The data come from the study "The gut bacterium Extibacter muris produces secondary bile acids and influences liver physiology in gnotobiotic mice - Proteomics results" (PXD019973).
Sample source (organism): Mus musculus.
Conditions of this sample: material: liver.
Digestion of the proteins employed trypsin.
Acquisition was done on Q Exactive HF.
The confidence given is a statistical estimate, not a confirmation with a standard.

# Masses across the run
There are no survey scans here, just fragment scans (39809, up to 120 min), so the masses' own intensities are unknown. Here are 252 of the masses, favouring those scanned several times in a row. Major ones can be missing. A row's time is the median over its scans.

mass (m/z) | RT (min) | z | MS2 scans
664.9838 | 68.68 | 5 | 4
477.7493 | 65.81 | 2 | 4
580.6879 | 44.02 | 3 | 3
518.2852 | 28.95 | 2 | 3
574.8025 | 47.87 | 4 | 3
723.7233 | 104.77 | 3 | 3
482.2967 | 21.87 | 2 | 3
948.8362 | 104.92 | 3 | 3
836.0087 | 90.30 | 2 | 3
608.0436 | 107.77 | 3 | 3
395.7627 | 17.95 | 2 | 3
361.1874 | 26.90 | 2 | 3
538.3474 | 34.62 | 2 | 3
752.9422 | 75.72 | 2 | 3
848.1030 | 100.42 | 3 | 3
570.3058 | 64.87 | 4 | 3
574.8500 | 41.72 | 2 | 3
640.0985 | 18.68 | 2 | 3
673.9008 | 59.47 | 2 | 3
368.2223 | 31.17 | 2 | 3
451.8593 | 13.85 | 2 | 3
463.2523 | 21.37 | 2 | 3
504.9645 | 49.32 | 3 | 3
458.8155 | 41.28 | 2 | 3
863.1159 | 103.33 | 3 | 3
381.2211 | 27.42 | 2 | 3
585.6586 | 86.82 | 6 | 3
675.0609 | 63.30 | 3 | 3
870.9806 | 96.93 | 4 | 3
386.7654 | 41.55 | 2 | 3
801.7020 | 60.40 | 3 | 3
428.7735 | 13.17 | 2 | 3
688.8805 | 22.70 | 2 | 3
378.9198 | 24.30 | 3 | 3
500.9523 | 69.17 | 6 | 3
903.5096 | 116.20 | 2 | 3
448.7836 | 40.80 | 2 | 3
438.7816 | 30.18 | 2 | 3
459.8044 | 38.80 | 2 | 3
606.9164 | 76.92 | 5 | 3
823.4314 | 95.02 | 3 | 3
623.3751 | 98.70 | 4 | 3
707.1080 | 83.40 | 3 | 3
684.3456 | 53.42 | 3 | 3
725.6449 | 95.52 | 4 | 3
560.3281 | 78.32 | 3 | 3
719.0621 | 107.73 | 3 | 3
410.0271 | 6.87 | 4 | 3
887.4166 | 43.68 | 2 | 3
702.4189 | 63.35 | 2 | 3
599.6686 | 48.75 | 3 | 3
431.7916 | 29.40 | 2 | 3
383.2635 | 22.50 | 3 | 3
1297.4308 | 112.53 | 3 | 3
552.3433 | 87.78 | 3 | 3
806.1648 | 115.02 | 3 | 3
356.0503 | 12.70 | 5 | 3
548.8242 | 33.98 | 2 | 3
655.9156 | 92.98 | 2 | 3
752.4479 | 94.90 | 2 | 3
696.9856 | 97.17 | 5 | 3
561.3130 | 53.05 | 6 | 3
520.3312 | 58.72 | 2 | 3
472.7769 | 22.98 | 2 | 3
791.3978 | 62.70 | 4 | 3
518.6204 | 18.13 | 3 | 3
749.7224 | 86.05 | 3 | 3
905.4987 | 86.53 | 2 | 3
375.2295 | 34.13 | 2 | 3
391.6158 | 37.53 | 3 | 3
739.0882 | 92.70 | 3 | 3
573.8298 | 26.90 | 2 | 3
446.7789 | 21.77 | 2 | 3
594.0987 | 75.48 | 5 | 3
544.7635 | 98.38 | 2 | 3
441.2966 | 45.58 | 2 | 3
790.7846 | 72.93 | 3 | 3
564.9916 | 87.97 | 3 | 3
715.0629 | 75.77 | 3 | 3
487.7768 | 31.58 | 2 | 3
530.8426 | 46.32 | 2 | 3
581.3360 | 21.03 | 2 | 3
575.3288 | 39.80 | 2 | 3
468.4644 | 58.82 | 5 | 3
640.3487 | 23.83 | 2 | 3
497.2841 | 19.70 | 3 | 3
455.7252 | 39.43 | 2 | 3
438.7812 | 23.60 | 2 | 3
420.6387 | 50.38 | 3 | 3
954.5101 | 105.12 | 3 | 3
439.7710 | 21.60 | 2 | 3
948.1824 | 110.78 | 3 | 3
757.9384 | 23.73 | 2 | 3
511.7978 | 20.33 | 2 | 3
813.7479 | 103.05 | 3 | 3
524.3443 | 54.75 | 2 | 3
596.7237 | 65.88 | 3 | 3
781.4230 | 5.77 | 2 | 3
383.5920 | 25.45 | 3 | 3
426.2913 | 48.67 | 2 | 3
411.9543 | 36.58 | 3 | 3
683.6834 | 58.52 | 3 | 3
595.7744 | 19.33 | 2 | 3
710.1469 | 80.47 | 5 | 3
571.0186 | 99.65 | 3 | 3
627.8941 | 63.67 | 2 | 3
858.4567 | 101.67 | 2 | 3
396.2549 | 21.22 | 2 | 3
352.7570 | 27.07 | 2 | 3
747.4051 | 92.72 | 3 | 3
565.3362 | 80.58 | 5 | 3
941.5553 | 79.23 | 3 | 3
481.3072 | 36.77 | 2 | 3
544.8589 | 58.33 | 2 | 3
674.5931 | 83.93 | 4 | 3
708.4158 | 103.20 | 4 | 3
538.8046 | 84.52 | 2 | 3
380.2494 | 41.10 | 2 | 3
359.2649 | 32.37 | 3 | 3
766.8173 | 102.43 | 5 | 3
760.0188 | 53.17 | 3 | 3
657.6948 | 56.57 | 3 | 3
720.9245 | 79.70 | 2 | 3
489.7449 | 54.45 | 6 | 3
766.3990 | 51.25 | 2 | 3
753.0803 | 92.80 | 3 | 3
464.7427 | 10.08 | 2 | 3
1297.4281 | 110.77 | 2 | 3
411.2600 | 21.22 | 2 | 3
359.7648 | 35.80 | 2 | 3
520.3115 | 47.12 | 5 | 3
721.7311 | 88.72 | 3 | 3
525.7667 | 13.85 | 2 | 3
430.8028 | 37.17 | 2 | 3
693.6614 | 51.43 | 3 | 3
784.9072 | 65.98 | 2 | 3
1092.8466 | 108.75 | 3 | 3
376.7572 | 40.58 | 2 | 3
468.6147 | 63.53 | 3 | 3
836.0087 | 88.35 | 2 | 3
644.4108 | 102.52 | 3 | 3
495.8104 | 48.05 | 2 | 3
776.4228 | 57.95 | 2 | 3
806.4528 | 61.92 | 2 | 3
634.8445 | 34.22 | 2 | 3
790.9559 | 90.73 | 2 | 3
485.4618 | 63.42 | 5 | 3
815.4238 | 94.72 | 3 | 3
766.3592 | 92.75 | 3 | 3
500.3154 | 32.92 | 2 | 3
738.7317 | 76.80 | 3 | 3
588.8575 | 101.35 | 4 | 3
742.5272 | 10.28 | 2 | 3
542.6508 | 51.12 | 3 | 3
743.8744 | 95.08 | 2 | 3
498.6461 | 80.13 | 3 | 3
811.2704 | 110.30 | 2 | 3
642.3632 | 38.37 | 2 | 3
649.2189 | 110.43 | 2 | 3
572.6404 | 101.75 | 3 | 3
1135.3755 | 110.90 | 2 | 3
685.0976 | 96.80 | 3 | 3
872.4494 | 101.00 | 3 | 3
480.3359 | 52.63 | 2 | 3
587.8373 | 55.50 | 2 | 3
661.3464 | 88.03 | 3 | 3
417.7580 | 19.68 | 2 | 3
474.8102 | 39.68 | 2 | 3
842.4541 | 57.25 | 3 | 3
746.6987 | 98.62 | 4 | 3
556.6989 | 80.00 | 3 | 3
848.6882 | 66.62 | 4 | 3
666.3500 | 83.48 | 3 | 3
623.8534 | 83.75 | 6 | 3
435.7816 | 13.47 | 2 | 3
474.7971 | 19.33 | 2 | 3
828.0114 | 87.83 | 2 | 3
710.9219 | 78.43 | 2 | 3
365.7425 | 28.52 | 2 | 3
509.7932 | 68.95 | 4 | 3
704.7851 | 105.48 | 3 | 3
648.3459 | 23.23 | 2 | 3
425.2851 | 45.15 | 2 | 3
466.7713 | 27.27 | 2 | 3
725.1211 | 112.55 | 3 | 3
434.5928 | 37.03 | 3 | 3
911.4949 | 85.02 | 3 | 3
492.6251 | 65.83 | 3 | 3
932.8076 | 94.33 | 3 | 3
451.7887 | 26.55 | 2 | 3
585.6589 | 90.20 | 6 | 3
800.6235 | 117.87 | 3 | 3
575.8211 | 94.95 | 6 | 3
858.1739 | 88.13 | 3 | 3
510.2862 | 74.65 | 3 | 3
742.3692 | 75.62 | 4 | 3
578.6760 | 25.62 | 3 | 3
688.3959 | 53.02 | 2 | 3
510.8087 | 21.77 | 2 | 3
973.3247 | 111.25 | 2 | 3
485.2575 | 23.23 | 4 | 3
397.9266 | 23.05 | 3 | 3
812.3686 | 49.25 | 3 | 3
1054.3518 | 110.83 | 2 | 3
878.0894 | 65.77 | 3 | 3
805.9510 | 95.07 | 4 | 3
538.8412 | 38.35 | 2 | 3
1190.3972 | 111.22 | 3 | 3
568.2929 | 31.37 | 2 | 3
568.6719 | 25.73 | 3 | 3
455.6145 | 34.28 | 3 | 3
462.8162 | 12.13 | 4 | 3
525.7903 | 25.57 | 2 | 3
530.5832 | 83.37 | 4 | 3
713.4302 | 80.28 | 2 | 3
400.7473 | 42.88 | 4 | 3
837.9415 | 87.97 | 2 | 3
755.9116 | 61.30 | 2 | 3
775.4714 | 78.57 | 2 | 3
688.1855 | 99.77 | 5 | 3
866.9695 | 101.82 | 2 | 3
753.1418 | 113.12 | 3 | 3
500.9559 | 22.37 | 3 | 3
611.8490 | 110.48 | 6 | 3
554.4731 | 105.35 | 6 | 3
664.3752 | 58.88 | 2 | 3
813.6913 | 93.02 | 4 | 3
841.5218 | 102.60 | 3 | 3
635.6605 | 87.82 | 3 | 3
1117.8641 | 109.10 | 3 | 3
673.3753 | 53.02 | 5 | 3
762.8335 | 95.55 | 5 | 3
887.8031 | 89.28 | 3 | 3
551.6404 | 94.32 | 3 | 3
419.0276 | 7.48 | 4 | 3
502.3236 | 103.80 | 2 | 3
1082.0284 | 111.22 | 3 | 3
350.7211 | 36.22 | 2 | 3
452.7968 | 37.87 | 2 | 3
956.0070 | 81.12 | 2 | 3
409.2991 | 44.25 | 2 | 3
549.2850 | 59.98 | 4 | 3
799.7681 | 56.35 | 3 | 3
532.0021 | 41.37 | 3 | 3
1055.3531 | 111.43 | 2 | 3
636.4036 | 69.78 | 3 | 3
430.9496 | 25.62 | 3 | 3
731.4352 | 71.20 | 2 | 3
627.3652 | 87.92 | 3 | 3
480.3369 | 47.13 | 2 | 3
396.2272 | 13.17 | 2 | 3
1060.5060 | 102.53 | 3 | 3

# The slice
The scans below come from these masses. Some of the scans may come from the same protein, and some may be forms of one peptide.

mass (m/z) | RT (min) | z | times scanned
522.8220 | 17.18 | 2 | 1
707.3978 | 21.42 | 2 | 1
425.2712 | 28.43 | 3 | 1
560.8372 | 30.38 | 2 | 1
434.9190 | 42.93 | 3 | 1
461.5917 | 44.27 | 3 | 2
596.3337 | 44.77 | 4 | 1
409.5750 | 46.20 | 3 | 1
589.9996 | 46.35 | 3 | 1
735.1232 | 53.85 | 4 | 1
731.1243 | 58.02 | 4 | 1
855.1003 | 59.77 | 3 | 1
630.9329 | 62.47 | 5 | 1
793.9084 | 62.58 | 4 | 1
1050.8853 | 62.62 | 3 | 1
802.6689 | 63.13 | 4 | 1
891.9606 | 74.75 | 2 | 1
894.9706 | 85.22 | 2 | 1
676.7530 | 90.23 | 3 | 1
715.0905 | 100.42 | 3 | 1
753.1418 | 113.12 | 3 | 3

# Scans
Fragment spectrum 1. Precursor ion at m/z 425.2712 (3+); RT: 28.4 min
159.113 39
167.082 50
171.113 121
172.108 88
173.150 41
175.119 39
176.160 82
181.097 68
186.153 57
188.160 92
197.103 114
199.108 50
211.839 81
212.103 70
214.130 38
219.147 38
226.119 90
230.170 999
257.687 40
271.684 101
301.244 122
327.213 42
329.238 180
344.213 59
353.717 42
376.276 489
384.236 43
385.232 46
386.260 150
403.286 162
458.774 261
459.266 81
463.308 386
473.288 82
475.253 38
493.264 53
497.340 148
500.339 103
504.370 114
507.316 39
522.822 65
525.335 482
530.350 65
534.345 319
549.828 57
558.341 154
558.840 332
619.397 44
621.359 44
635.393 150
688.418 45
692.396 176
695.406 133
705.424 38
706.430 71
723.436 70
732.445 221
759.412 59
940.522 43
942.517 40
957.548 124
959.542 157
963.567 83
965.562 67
Labelled peaks:
  230.170 tag ion
  271.684 b(3) 2+
  301.244 a(1)
  329.238 b(1)
  376.276 y(1)
  386.260 b(2)
  463.308 y(2)
  473.288 y(7) 2+
  525.335 b(3)-NH3
  534.345 y(3)
  635.393 y(4)
  723.436 b(5)-NH3
  732.445 y(5)
Proposed peptide: [TMT6plex]-VGRPTASK[TMT6plex]
ID confidence: near certain
Could also be: -
From: Nuclear ubiquitous casein and cyclin-dependent kinase substrate 1 (Nucks1, Q80XU3)

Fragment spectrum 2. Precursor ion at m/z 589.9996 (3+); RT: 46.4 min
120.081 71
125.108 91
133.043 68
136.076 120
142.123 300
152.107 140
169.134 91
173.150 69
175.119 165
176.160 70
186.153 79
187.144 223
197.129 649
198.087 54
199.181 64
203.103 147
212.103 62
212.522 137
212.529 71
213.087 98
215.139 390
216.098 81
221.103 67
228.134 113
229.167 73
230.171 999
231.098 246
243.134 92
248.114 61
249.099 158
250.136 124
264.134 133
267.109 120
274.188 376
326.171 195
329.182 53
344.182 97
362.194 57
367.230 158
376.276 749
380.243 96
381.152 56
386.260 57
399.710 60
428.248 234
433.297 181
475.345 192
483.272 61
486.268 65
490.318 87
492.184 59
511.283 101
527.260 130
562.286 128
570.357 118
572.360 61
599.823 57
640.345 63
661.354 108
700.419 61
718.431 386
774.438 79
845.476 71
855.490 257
Labelled peaks:
  187.144 a(2)
  197.129 b(2)-H2O
  215.139 b(2)
  230.171 tag ion
  326.171 b(3)-H2O
  329.182 INT internal
  344.182 b(3)
  376.276 y(1)
  381.152 HEN internal
  428.248 y(5) 2+
  475.345 y(2)
  483.272 y(6)-H2O 2+
  572.360 y(3)-NH3
  599.823 y(8) 2+
  700.419 y(4)-H2O
  718.431 y(4)
  855.490 y(5)
Proposed peptide: LTEIINTQHENVK[TMT6plex]
ID confidence: near certain
Could also be: -
From: Glycerol-3-phosphate dehydrogenase [NAD(+)], cytoplasmic (Gpd1, P13707)

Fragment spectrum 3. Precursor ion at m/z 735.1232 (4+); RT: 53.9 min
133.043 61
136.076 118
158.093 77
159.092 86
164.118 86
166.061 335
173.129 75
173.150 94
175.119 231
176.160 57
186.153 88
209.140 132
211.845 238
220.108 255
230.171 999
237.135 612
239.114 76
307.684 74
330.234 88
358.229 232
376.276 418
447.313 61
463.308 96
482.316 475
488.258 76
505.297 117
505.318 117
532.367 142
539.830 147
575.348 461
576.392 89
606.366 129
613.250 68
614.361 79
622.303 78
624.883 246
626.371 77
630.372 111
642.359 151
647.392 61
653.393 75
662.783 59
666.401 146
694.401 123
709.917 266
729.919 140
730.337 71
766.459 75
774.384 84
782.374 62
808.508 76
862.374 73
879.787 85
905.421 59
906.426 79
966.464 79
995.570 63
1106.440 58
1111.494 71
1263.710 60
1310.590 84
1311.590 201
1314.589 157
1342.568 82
Labelled peaks:
  133.043 immonium C(cam)
  209.140 a(2)
  230.171 tag ion
  237.135 b(2)
  376.276 y(1)
  482.316 y(4) 2+
  505.318 y(2)
  539.830 y(5) 2+
  575.348 y(6) 2+
  606.366 y(3)
  624.883 y(7) 2+
  662.783 b(11)-H2O 2+
  782.374 y(16) 3+
  966.464 b(8)
  1342.568 b(11)
Proposed peptide: VHTVRDEEC[Carbamidomethyl]SELSM[Oxidation]VADK[TMT6plex]TEK[TMT6plex]
ID confidence: near certain
Could also be: -
From: Major urinary protein 17 (Mup17, B5X0G2)

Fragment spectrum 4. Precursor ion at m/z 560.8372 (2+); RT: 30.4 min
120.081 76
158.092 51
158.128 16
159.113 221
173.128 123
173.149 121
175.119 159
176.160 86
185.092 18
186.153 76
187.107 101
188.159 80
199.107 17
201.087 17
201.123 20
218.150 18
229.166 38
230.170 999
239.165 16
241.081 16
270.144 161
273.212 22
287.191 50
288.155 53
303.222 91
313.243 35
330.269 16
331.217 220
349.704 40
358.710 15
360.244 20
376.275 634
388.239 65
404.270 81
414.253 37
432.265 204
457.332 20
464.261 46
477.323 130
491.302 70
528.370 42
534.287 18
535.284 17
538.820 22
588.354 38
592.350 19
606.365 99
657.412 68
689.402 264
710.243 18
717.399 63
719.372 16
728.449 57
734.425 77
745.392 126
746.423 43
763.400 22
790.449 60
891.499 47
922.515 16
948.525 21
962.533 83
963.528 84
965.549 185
Labelled peaks:
  120.081 immonium F
  158.092 y(1)-NH3
  175.119 y(1)
  230.170 tag ion
  330.269 a(1)
  457.332 b(2)
  464.261 y(4)
  528.370 b(3)
  657.412 b(4)
  728.449 b(5)
  745.392 y(7)-H2O
Proposed peptide: K[TMT6plex]VAEAFAR
ID confidence: likely
Could also be: [TMT6plex]-KVAEAFAR - long shot
From: Glycerol-3-phosphate dehydrogenase [NAD(+)], cytoplasmic (Gpd1, P13707), if the peptide is right

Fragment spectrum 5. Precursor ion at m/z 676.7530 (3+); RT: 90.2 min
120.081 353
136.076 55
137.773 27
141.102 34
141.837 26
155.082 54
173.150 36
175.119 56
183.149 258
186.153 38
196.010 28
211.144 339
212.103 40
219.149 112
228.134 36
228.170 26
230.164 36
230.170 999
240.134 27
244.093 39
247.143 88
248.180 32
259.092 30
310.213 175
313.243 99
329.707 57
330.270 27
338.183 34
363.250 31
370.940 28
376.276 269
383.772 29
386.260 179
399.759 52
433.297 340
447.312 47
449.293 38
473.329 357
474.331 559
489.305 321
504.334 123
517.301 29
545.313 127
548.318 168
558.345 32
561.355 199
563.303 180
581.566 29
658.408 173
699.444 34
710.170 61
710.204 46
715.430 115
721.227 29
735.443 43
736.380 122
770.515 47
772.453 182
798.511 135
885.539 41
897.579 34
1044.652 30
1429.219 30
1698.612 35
Labelled peaks:
  120.081 immonium F
  212.103 GGP internal
  228.134 LGG internal
  230.170 tag ion
  310.213 PLV internal
  329.707 y(5) 2+
  376.276 y(1)
  399.759 b(5) 2+
  433.297 y(2)
  449.293 b(6) 2+
  489.305 b(2)
  504.334 y(3)
  561.355 y(4)
  658.408 y(5)
  699.444 b(4)
  715.430 y(6)
  770.515 a(5)
  772.453 y(7)
  798.511 b(5)
  885.539 y(8)
  897.579 b(6)
  1044.652 b(7)
Proposed peptide: MK[TMT6plex]PLVVFVLGGPGAGK[TMT6plex]
ID confidence: near certain
Could also be: -
From: UMP-CMP kinase (Cmpk1, Q9DBP5)

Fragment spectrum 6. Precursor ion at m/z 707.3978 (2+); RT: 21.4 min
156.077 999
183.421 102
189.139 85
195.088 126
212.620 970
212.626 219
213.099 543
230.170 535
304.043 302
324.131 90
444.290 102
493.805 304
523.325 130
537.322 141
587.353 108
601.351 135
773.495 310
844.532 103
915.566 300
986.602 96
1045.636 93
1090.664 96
Labelled peaks:
  156.077 y(1)
  195.088 y(2)-H2O
  213.099 y(2)
  230.170 tag ion
  324.131 y(3)-NH3
  493.805 b(6) 2+
  537.322 b(7) 2+
  601.351 b(8) 2+
  773.495 b(3)
  844.532 b(4)
  915.566 b(5)
  986.602 b(6)
Proposed peptide: [TMT6plex]-GK[TMT6plex]EAAASQGH
ID confidence: near certain
Could also be: -
From: Methionine-R-sulfoxide reductase B1 (Msrb1, B2RUH3)

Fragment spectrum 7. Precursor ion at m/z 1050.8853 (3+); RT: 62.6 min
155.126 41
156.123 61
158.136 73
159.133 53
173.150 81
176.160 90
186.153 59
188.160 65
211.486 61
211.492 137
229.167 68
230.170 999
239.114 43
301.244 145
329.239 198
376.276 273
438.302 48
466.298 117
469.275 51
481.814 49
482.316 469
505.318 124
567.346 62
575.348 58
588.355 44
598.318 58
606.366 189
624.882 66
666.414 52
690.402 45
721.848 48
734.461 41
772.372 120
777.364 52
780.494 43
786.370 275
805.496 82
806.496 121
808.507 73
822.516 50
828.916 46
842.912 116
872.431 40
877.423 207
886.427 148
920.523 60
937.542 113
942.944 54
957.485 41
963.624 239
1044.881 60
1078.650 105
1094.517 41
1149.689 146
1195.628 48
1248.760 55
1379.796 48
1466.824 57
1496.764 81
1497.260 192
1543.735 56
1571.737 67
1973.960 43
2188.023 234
Against scan 3, the neutral mass is about 213.17 Da heavier. Shared peaks include that scan's y(1), y(2), y(3), y(4) 2+, y(6) 2+ and y(7) 2+.
Labelled peaks:
  230.170 tag ion
  239.114 HT internal
  301.244 a(1)
  329.239 b(1)
  376.276 y(1)
  438.302 a(2)
  466.298 b(2)
  469.275 b(6) 2+
  482.316 y(4) 2+
  505.318 y(2)
  567.346 b(3)
  575.348 y(6) 2+
  588.355 y(3)-H2O
  598.318 b(8) 2+
  606.366 y(3)
  624.882 y(7) 2+
  666.414 b(4)
  690.402 y(8) 2+
  721.848 b(10) 2+
  777.364 b(11)-H2O 2+
  786.370 b(11) 2+
  805.496 b(5)-NH3
  822.516 b(5)
  842.912 b(12) 2+
  877.423 b(13)-H2O 2+
  886.427 b(13) 2+
  920.523 b(6)-NH3
  937.542 b(6)
  942.944 b(14)-H2O 2+
  963.624 y(4)
  1044.881 parent-H2O 3+
  1078.650 y(5)
  1094.517 b(17) 2+
  1149.689 y(6)
  1195.628 b(8)
  1248.760 y(7)
  1379.796 y(8)
  1466.824 y(9)
  1543.735 a(11)
  1571.737 b(11)
  2188.023 b(17)
Proposed peptide: [TMT6plex]-VHTVRDEEC[Carbamidomethyl]SELSMVADK[TMT6plex]TEK[TMT6plex]
ID confidence: near certain
Could also be: -
From: Major urinary protein 17 (Mup17, B5X0G2)

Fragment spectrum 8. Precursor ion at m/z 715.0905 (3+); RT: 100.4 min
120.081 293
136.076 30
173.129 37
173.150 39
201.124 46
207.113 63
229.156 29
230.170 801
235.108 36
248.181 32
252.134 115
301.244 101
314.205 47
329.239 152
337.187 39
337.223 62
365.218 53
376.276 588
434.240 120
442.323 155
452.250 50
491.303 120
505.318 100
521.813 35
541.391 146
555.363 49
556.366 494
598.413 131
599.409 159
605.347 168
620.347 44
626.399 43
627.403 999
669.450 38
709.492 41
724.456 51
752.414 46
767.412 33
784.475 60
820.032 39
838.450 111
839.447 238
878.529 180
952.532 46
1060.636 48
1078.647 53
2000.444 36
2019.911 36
Labelled peaks:
  120.081 immonium F
  173.129 IS-CO internal
  201.124 IS internal
  207.113 SF-CO internal
  230.170 tag ion
  235.108 SF internal
  252.134 PPG internal
  301.244 a(1)
  314.205 ISL internal
  329.239 b(1)
  365.218 PPGI internal
  376.276 y(1)
  442.323 b(2)
  452.250 PPGIS internal
  491.303 y(2)
  556.366 b(3)
  599.409 a(4)
  605.347 y(3)
  627.403 b(4)
  724.456 b(5)
  752.414 y(4)
  839.447 y(5)
  878.529 b(7)
  952.532 y(6)
  1060.636 b(9)-H2O
  1078.647 b(9)
Proposed peptide: [TMT6plex]-VLNAPPGISLISFNDK[TMT6plex]
ID confidence: near certain
Could also be: -
From: Alanine--glyoxylate aminotransferase (Agxt, O35423)

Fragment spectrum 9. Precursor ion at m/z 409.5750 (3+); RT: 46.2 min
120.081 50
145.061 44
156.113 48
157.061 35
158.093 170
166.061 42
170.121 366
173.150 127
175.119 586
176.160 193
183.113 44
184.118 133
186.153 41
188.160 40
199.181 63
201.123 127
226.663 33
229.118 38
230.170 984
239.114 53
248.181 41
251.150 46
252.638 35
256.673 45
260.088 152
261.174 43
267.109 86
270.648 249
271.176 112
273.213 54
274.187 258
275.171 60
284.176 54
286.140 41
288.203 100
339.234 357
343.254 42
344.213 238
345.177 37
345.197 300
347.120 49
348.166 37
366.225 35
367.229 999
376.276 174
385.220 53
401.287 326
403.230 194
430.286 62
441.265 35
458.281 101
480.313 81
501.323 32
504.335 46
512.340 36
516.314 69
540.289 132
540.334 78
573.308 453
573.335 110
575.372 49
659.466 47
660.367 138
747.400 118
Labelled peaks:
  158.093 y(1)-NH3
  175.119 y(1)
  184.118 b(1) 2+
  230.170 tag ion
  260.088 SGD internal
  271.176 y(2)-NH3
  275.171 b(3)-H2O 2+
  284.176 b(3) 2+
  286.140 GDL internal
  288.203 y(2)
  339.234 a(1)
  345.177 LSSG internal
  347.120 SSGD internal
  367.229 b(1)
  401.287 y(3)
  480.313 b(2)
  516.314 y(4)
  573.335 y(5)
  660.367 y(6)
  747.400 y(7)
Proposed peptide: [TMT6plex]-HLSSGDLLR
ID confidence: near certain
Could also be: -
From: GTP:AMP phosphotransferase AK3, mitochondrial (Ak3, Q9WTP7)

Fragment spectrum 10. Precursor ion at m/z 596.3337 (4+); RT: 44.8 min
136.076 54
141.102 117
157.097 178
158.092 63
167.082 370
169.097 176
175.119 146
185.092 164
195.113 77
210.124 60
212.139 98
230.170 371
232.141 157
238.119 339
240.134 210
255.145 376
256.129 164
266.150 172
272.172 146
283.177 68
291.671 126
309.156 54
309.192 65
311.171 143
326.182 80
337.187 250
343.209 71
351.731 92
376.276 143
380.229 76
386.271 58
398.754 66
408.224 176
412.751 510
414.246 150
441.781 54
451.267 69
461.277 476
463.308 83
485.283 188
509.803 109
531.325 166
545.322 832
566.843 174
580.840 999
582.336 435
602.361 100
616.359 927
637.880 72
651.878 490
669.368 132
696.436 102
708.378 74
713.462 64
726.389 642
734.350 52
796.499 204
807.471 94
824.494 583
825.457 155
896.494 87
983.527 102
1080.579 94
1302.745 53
Labelled peaks:
  141.102 AP-CO internal
  157.097 VG internal
  158.092 y(1)-NH3
  167.082 PS-H2O internal
  169.097 AP internal
  175.119 y(1)
  185.092 PS internal
  195.113 PP internal
  230.170 tag ion
  238.119 APS-H2O internal
  240.134 APA internal
  255.145 y(2)-NH3
  256.129 APS internal
  266.150 PPA internal
  272.172 y(2)
  291.671 y(6) 2+
  311.171 APAA internal
  326.182 y(3)-NH3
  337.187 PPAA internal
  343.209 y(3)
  386.271 b(1)
  408.224 PPAAA internal
  412.751 b(6) 2+
  414.246 y(4)
  461.277 b(7) 2+
  485.283 y(5)
  509.803 b(8) 2+
  545.322 b(9) 2+
  580.840 b(10) 2+
  582.336 y(6)
  616.359 b(11) 2+
  651.878 b(12) 2+
  669.368 y(7)
  696.436 b(5)
  708.378 y(8)-H2O
  726.389 y(8)
  796.499 a(6)
  807.471 b(6)-NH3
  824.494 b(6)
  825.457 y(9)
  896.494 y(10)
  983.527 y(11)
  1080.579 y(12)
  1302.745 b(12)
Proposed peptide: [TMT6plex]-RAPAAQPPAAAAPSAVGSPAAAPR
ID confidence: near certain
Could also be: -
From: Coiled-coil-helix-coiled-coil-helix domain-containing protein 2 (Chchd2, Q9D1L0)

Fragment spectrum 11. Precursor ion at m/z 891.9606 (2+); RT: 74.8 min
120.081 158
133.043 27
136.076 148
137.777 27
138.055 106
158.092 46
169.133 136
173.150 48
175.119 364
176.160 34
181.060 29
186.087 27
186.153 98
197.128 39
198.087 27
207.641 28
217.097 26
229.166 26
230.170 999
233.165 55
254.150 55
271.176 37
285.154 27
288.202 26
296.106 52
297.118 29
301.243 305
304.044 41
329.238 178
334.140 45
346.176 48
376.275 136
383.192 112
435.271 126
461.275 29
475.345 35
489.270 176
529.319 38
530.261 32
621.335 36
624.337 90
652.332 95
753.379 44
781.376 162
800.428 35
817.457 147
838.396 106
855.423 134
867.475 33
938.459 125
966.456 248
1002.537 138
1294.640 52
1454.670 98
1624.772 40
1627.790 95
Labelled peaks:
  120.081 immonium F
  133.043 immonium C(cam)
  136.076 immonium Y
  158.092 y(1)-NH3
  169.133 PV-CO internal
  175.119 y(1)
  186.087 GQ internal
  197.128 PV internal
  230.170 tag ion
  254.150 PVG internal
  271.176 y(2)-NH3
  288.202 y(2)
  301.243 a(1)
  329.238 b(1)
  334.140 GEF internal
  383.192 PVGE internal
  435.271 y(3)
  461.275 a(2)
  489.270 b(2)
  530.261 PVGEF internal
  621.335 y(5)
  624.337 a(3)
  652.332 b(3)
  753.379 a(4)
  781.376 b(4)
  800.428 y(7)-NH3
  817.457 y(7)
  838.396 b(5)
  938.459 a(6)
  966.456 b(6)
  1002.537 y(9)
  1294.640 y(11)
  1454.670 y(12)
Proposed peptide: [TMT6plex]-VC[Carbamidomethyl]YEGQPVGEFIR
ID confidence: near certain
Could also be: -
From: Glycerol-3-phosphate dehydrogenase [NAD(+)], cytoplasmic (Gpd1, P13707)

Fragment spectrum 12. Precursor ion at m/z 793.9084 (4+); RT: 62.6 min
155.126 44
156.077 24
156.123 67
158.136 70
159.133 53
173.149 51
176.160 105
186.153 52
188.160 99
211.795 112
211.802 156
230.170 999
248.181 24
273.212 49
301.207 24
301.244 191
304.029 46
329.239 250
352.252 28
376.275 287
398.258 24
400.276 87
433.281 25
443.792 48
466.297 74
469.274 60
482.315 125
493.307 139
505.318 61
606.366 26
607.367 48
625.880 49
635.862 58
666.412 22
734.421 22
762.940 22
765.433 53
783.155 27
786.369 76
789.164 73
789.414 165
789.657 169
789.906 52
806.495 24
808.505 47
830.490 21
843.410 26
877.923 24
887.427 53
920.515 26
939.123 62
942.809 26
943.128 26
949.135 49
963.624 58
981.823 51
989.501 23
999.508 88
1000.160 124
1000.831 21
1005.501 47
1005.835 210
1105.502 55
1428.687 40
Against scan 7, the neutral mass is about 21.97 Da heavier. Recurring here: that scan's b(4), b(6) 2+, b(11) 2+, y(1), y(2), y(3), y(4) and y(4) 2+. Shifted by that mass, divided by the ion's charge: scan 7's b(17) 2+ to 1105.502.
Labelled peaks:
  230.170 tag ion
  301.244 a(1)
  329.239 b(1)
  376.275 y(1)
  466.297 b(2)
  469.274 b(6) 2+
  482.315 y(4) 2+
  505.318 y(2)
  606.366 y(3)
  666.412 b(4)
  786.369 b(11) 2+
  789.657 parent-NH3 4+
  789.906 parent-NH3 4+ iso1
  920.515 b(6)-NH3
  963.624 y(4)
  989.501 y(13) 2+
  1105.502 b(17) 2+
Proposed peptide: [TMT6plex]-VHTVRDEEC[Carbamidomethyl]SELSMVADK[TMT6plex]TEK[TMT6plex] with a sodium ion in place of a proton (+21.982 Da); the site is not settled
ID confidence: very likely
Could also be: -
From: Major urinary protein 17 (Mup17, B5X0G2)

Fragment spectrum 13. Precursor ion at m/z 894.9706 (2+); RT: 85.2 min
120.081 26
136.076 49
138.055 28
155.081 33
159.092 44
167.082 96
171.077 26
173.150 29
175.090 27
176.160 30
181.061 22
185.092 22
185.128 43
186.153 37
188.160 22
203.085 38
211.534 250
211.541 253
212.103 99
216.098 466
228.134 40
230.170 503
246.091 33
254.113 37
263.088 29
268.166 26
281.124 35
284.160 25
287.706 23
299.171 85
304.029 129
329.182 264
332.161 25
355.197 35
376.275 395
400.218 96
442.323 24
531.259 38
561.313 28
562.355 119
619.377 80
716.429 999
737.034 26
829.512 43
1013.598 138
Labelled peaks:
  155.081 PG internal
  159.092 immonium W
  167.082 PS-H2O internal
  175.090 AM-CO internal
  185.092 PS internal
  185.128 LA internal
  203.085 AM internal
  212.103 NP internal
  216.098 b(2)
  228.134 NL internal
  230.170 tag ion
  246.091 MN internal
  263.088 MM internal
  268.166 LPG internal
  299.171 NLA internal
  329.182 b(3)
  355.197 SLPG internal
  376.275 y(1)
  400.218 b(4)
  531.259 b(5)
  562.355 y(2)
  619.377 y(3)
  716.429 y(4)
  829.512 y(5)
  1013.598 y(7)
Proposed peptide: TNLAMMNPSLPGWK[TMT6plex]
ID confidence: near certain
Could also be: -
From: Phosphoenolpyruvate carboxykinase, cytosolic [GTP] (Pck1, Q9Z2V4)

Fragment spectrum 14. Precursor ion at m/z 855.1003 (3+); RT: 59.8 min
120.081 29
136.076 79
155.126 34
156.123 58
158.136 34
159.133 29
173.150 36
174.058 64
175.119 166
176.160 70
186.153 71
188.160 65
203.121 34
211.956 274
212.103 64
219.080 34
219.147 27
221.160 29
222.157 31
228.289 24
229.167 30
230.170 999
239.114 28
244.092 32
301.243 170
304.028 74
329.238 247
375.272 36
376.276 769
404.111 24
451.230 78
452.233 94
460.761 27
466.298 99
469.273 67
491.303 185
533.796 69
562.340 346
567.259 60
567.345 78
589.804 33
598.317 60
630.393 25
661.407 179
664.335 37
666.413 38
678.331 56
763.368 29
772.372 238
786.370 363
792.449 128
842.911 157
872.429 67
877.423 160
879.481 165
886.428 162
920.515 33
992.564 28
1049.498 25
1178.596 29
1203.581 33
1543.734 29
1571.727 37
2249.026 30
Compared with scan 7, the neutral mass is about 587.35 Da lighter. Shared peaks include scan 7's b(4), b(6) 2+, b(8) 2+, b(11), b(11) 2+, b(12) 2+, b(13) 2+ and y(1). Shifted by that mass: scan 7's y(5) to 491.303 (y(2) here), y(6) to 562.340 (y(3) here), y(7) to 661.407 (y(4) here), y(8) to 792.449 (y(5) here), y(9) to 879.481 (y(6) here).
Labelled peaks:
  219.080 SM internal
  230.170 tag ion
  239.114 HT internal
  301.243 a(1)
  329.238 b(1)
  376.276 y(1)
  460.761 b(6)-NH3 2+
  466.298 b(2)
  469.273 b(6) 2+
  491.303 y(2)
  533.796 b(7) 2+
  562.340 y(3)
  567.345 b(3)
  589.804 b(8)-NH3 2+
  598.317 b(8) 2+
  661.407 y(4)
  666.413 b(4)
  678.331 b(9) 2+
  786.370 b(11) 2+
  792.449 y(5)
  842.911 b(12) 2+
  877.423 b(13)-H2O 2+
  879.481 y(6)
  886.428 b(13) 2+
  920.515 b(6)-NH3
  992.564 y(7)
  1049.498 y(16) 2+
  1178.596 b(8)-NH3
  1543.734 a(11)
  1571.727 b(11)
Proposed peptide: [TMT6plex]-VHTVRDEEC[Carbamidomethyl]SELSMVADK[TMT6plex]
ID confidence: near certain
Could also be: -
From: Major urinary protein 17 (Mup17, B5X0G2)

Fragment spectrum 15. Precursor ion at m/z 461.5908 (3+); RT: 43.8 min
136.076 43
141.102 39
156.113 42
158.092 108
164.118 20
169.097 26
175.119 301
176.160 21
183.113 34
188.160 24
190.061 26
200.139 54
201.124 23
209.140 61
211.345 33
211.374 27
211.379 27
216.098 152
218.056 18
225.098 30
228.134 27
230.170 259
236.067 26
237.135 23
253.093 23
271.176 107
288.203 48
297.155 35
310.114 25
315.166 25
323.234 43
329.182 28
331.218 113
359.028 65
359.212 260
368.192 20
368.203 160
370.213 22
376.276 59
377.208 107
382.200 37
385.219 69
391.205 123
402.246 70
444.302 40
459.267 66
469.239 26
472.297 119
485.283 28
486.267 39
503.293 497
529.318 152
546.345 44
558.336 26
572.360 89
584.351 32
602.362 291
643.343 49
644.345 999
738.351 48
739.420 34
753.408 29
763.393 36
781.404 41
Labelled peaks:
  158.092 y(1)-NH3
  175.119 y(1)
  183.113 VT-H2O internal
  200.139 NL-CO internal
  201.124 VT internal
  209.140 HV-CO internal
  216.098 TN internal
  225.098 DH-CO internal
  228.134 NL internal
  230.170 tag ion
  237.135 HV internal
  253.093 DH internal
  271.176 y(2)-NH3
  288.203 y(2)
  297.155 VTN-H2O internal
  310.114 GDH internal
  315.166 VTN internal
  329.182 TNL internal
  331.218 a(1)
  359.212 b(1)
  370.213 y(6) 2+
  382.200 b(5)-H2O 2+
  385.219 y(3)-NH3
  391.205 b(5) 2+
  402.246 y(3)
  444.302 a(2)
  472.297 b(2)
  485.283 y(4)-H2O
  486.267 y(4)-NH3
  503.293 y(4)
  529.318 b(3)
  584.351 y(5)-H2O
  602.362 y(5)
  644.345 b(4)
  739.420 y(6)
  753.408 a(5)
  763.393 b(5)-H2O
  781.404 b(5)
Proposed peptide: [TMT6plex]-ELGDHVTNLR
ID confidence: near certain
Could also be: -
From: Ferritin heavy chain (Fth1, P09528)

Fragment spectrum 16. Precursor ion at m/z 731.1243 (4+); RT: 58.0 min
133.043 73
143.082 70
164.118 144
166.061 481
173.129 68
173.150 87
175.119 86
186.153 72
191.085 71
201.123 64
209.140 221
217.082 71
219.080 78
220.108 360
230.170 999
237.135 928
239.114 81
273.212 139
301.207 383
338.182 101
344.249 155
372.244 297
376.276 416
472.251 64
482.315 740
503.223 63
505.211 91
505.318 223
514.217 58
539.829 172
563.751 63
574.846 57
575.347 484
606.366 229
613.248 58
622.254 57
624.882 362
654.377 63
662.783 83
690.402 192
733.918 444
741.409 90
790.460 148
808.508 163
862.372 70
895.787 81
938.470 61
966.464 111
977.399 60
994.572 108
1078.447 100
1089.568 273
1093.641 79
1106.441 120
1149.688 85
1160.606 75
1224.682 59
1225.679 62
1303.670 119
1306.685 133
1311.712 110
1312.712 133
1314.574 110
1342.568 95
Relative to scan 7, this peptide measures about 229.17 Da lighter. Shared peaks include that scan's y(1), y(2), y(3), y(4) 2+, y(6), y(6) 2+, y(7) 2+ and y(8) 2+. Shifted by that mass: that scan's b(2) to 237.135, b(3) to 338.182, b(8) to 966.464, b(11) to 1342.568.
Labelled peaks:
  133.043 immonium C(cam)
  173.129 TV-CO internal
  191.085 SM-CO internal
  201.123 TV internal
  209.140 a(2)
  217.082 SE internal
  219.080 SM internal
  230.170 tag ion
  237.135 b(2)
  239.114 HT internal
  338.182 b(3)
  376.276 y(1)
  472.251 TVRD internal
  482.315 y(4) 2+
  505.318 y(2)
  539.829 y(5) 2+
  563.751 b(9) 2+
  575.347 y(6) 2+
  606.366 y(3)
  624.882 y(7) 2+
  662.783 b(11)-H2O 2+
  690.402 y(8) 2+
  733.918 y(9) 2+
  790.460 y(10) 2+
  895.787 y(19) 3+
  938.470 a(8)
  966.464 b(8)
  1149.688 y(6)
  1314.574 a(11)
  1342.568 b(11)
Proposed peptide: VHTVRDEEC[Carbamidomethyl]SELSMVADK[TMT6plex]TEK[TMT6plex]
ID confidence: near certain
Could also be: -
From: Major urinary protein 17 (Mup17, B5X0G2)

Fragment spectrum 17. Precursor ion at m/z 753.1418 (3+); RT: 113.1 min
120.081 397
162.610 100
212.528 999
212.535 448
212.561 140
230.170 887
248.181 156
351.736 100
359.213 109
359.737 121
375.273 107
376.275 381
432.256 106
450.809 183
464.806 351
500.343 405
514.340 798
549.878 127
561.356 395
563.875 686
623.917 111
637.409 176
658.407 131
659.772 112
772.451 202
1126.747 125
Against scan 5, the neutral mass is about 229.17 Da heavier. Recurring here: that scan's y(1), y(4), y(5) and y(7). Shifted by that mass, divided by the ion's charge: that scan's b(5) 2+ to 514.340, b(6) to 1126.747, b(6) 2+ to 563.875.
Labelled peaks:
  120.081 immonium F
  230.170 tag ion
  359.737 b(2) 2+
  376.275 y(1)
  464.806 b(4) 2+
  514.340 b(5) 2+
  561.356 y(4)
  563.875 b(6) 2+
  637.409 b(7) 2+
  658.407 y(5)
  772.451 y(7)
  1126.747 b(6)
Proposed peptide: [TMT6plex]-MK[TMT6plex]PLVVFVLGGPGAGK[TMT6plex]
ID confidence: near certain
Could also be: -
From: UMP-CMP kinase (Cmpk1, Q9DBP5)

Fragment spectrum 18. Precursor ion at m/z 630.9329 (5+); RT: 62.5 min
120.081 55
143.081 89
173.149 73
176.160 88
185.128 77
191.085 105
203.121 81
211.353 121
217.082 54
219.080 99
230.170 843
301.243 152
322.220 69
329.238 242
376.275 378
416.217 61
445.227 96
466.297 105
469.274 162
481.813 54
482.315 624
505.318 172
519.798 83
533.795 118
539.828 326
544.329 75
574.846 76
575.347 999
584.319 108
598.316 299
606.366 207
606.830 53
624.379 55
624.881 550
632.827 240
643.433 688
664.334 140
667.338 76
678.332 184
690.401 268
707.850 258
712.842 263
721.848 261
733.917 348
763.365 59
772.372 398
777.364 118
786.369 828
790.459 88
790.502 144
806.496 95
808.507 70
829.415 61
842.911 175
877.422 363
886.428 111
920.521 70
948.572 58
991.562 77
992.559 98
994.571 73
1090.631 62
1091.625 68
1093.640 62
Same neutral mass as scan 7, at another charge and at about the same time. Recurring here: that scan's b(13) 2+, y(1), y(2), y(3), y(4) 2+, y(6) 2+, y(7) 2+ and y(8) 2+.
Labelled peaks:
  191.085 SM-CO internal
  217.082 SE internal
  219.080 SM internal
  230.170 tag ion
  301.243 a(1)
  329.238 b(1)
  376.275 y(1)
  466.297 b(2)
  469.274 b(6) 2+
  482.315 y(4) 2+
  505.318 y(2)
  533.795 b(7) 2+
  539.828 y(5) 2+
  544.329 ADK[TMT6plex] internal
  575.347 y(6) 2+
  598.316 b(8) 2+
  606.366 y(3)
  624.881 y(7) 2+
  678.332 b(9) 2+
  690.401 y(8) 2+
  712.842 b(10)-H2O 2+
  721.848 b(10) 2+
  733.917 y(9) 2+
  777.364 b(11)-H2O 2+
  786.369 b(11) 2+
  790.459 y(10) 2+
  842.911 b(12) 2+
  877.422 b(13)-H2O 2+
  886.428 b(13) 2+
  920.521 b(6)-NH3
Proposed peptide: [TMT6plex]-VHTVRDEEC[Carbamidomethyl]SELSMVADK[TMT6plex]TEK[TMT6plex]
ID confidence: near certain
Could also be: -
From: Major urinary protein 17 (Mup17, B5X0G2)

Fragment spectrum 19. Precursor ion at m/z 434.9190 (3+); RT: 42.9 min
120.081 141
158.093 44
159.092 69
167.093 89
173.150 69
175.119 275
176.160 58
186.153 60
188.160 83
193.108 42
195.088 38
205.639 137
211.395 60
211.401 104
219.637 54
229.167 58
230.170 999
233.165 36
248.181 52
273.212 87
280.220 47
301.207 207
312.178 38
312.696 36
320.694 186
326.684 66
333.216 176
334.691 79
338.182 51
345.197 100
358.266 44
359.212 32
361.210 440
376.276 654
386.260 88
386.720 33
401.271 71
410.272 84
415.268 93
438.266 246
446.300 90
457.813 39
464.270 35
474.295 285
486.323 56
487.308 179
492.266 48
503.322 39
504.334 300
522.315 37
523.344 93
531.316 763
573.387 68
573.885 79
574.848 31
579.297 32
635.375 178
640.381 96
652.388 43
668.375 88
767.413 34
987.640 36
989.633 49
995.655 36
Labelled peaks:
  167.093 GH-CO internal
  195.088 GH internal
  230.170 tag ion
  333.216 a(1)
  334.691 b(4) 2+
  358.266 y(1)-H2O
  361.210 b(1)
  376.276 y(1)
  386.720 y(4) 2+
  446.300 a(2)
  474.295 b(2)
  486.323 y(2)-H2O
  487.308 y(2)-NH3
  503.322 a(3)
  504.334 y(2)
  531.316 b(3)
  635.375 y(3)
  640.381 a(4)
  668.375 b(4)
Proposed peptide: [TMT6plex]-MIGHMQK[TMT6plex]
ID confidence: near certain
Could also be: -
From: Alanine--glyoxylate aminotransferase (Agxt, O35423)

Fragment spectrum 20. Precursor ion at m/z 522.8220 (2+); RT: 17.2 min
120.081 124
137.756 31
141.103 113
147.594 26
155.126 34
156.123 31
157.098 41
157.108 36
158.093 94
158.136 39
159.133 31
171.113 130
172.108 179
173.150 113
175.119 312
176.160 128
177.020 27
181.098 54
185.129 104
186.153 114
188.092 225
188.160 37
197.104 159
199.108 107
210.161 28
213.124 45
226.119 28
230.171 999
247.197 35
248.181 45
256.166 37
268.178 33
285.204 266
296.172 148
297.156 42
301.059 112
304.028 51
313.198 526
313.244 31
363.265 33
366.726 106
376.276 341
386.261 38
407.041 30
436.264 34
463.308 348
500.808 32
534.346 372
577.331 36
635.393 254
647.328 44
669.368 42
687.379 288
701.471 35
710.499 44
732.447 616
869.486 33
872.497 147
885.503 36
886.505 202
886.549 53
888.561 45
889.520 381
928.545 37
Relative to scan 1, the neutral mass is about 229.16 Da lighter. Shared peaks include that scan's y(1), y(2), y(3), y(4) and y(5). Shifted by that mass: that scan's b(2) to 157.098.
Labelled peaks:
  157.098 b(2)
  230.171 tag ion
  285.204 a(3)
  296.172 b(3)-NH3
  313.198 b(3)
  366.726 y(5) 2+
  376.276 y(1)
  436.264 y(6)-NH3 2+
  463.308 y(2)
  534.346 y(3)
  635.393 y(4)
  669.368 b(7)
  732.447 y(5)
  928.545 y(7)-NH3
Proposed peptide: VGRPTASK[TMT6plex]
ID confidence: near certain
Could also be: -
From: Nuclear ubiquitous casein and cyclin-dependent kinase substrate 1 (Nucks1, Q80XU3)

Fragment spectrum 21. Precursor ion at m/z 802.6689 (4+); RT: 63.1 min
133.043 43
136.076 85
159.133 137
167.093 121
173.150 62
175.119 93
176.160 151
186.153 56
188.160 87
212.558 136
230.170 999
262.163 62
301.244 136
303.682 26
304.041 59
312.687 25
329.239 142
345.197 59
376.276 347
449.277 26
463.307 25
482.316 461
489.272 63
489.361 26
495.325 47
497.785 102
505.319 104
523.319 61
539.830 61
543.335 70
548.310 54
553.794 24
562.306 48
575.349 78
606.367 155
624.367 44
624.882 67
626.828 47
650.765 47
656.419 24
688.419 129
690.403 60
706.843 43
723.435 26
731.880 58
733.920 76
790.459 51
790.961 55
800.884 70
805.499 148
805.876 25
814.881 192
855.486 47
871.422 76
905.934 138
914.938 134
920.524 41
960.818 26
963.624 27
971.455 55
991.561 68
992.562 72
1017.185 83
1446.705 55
Against scan 7, the neutral mass is about 57.01 Da heavier. The peaks in common include that scan's y(1), y(2), y(3), y(4), y(4) 2+, y(6) 2+, y(7) 2+ and y(8) 2+. Moved by the same mass, divided by the ion's charge: that scan's b(2) to 523.319, b(3) to 624.367, b(4) to 723.435, b(6) 2+ to 497.785, b(8) 2+ to 626.828.
Labelled peaks:
  133.043 immonium C(cam)
  230.170 tag ion
  262.163 b(2) 2+
  301.244 a(1)
  312.687 b(3) 2+
  329.239 b(1)
  376.276 y(1)
  482.316 y(4) 2+
  489.272 b(6)-NH3 2+
  495.325 a(2)
  497.785 b(6) 2+
  505.319 y(2)
  523.319 b(2)
  539.830 y(5) 2+
  553.794 b(7)-NH3 2+
  562.306 b(7) 2+
  575.349 y(6) 2+
  606.367 y(3)
  624.367 b(3)
  624.882 y(7) 2+
  626.828 b(8) 2+
  690.403 y(8) 2+
  706.843 b(9) 2+
  723.435 b(4)
  733.920 y(9) 2+
  790.459 y(10) 2+
  790.961 y(10) 2+ iso1
  805.876 b(11)-H2O 2+
  814.881 b(11) 2+
  871.422 b(12) 2+
  905.934 b(13)-H2O 2+
  914.938 b(13) 2+
  963.624 y(4)
  971.455 b(14)-H2O 2+
Proposed peptide: [TMT6plex]-VH[Carbamidomethyl]TVRDEEC[Carbamidomethyl]SELSMVADK[TMT6plex]TEK[TMT6plex]
ID confidence: very likely
Could also be: -
From: Major urinary protein 17 (Mup17, B5X0G2)

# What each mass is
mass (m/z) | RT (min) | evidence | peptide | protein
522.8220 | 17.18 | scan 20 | VGRPTASK[TMT6plex] | Nucks1
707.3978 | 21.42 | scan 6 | [TMT6plex]-GK[TMT6plex]EAAASQGH | Msrb1
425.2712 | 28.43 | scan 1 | [TMT6plex]-VGRPTASK[TMT6plex] | Nucks1
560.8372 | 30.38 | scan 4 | K[TMT6plex]VAEAFAR (uncertain) | Gpd1, if the peptide is right
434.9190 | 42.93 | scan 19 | [TMT6plex]-MIGHMQK[TMT6plex] | Agxt
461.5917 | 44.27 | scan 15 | [TMT6plex]-ELGDHVTNLR | Fth1
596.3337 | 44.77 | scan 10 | [TMT6plex]-RAPAAQPPAAAAPSAVGSPAAAPR | Chchd2
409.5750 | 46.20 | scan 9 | [TMT6plex]-HLSSGDLLR | Ak3
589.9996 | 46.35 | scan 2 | LTEIINTQHENVK[TMT6plex] | Gpd1
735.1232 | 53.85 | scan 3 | VHTVRDEEC[Carbamidomethyl]SELSM[Oxidation]VADK[TMT6plex]TEK[TMT6plex] | Mup17
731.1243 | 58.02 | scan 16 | VHTVRDEEC[Carbamidomethyl]SELSMVADK[TMT6plex]TEK[TMT6plex] | Mup17
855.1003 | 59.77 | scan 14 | [TMT6plex]-VHTVRDEEC[Carbamidomethyl]SELSMVADK[TMT6plex] | Mup17
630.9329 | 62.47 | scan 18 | [TMT6plex]-VHTVRDEEC[Carbamidomethyl]SELSMVADK[TMT6plex]TEK[TMT6plex] | Mup17
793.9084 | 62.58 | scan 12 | [TMT6plex]-VHTVRDEEC[Carbamidomethyl]SELSMVADK[TMT6plex]TEK[TMT6plex] plus a sodium ion in place of a proton (+21.982 Da), site not determined | Mup17
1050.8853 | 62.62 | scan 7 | [TMT6plex]-VHTVRDEEC[Carbamidomethyl]SELSMVADK[TMT6plex]TEK[TMT6plex] | Mup17
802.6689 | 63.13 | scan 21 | [TMT6plex]-VH[Carbamidomethyl]TVRDEEC[Carbamidomethyl]SELSMVADK[TMT6plex]TEK[TMT6plex] | Mup17
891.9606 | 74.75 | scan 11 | [TMT6plex]-VC[Carbamidomethyl]YEGQPVGEFIR | Gpd1
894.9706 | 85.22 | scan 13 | TNLAMMNPSLPGWK[TMT6plex] | Pck1
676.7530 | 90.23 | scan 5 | MK[TMT6plex]PLVVFVLGGPGAGK[TMT6plex] | Cmpk1
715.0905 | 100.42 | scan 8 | [TMT6plex]-VLNAPPGISLISFNDK[TMT6plex] | Agxt
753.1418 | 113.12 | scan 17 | [TMT6plex]-MK[TMT6plex]PLVVFVLGGPGAGK[TMT6plex] | Cmpk1

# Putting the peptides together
- Scans 2 and 11: 2 peptides of Glycerol-3-phosphate dehydrogenase [NAD(+)], cytoplasmic (Gpd1, P13707). These scans cover residues 50-62 and 328-340 of its 349 residues. Scan 4 may belong here too.
- Scans 3, 7, 12, 14, 16, 18 and 21: 2 peptides of Major urinary protein 17 (Mup17, B5X0G2). These scans cover residues 74-94 of its 180 residues.
- Scans 8 and 19: 2 peptides of Alanine--glyoxylate aminotransferase (Agxt, O35423). These scans cover residues 67-73 and 232-247 of its 414 residues.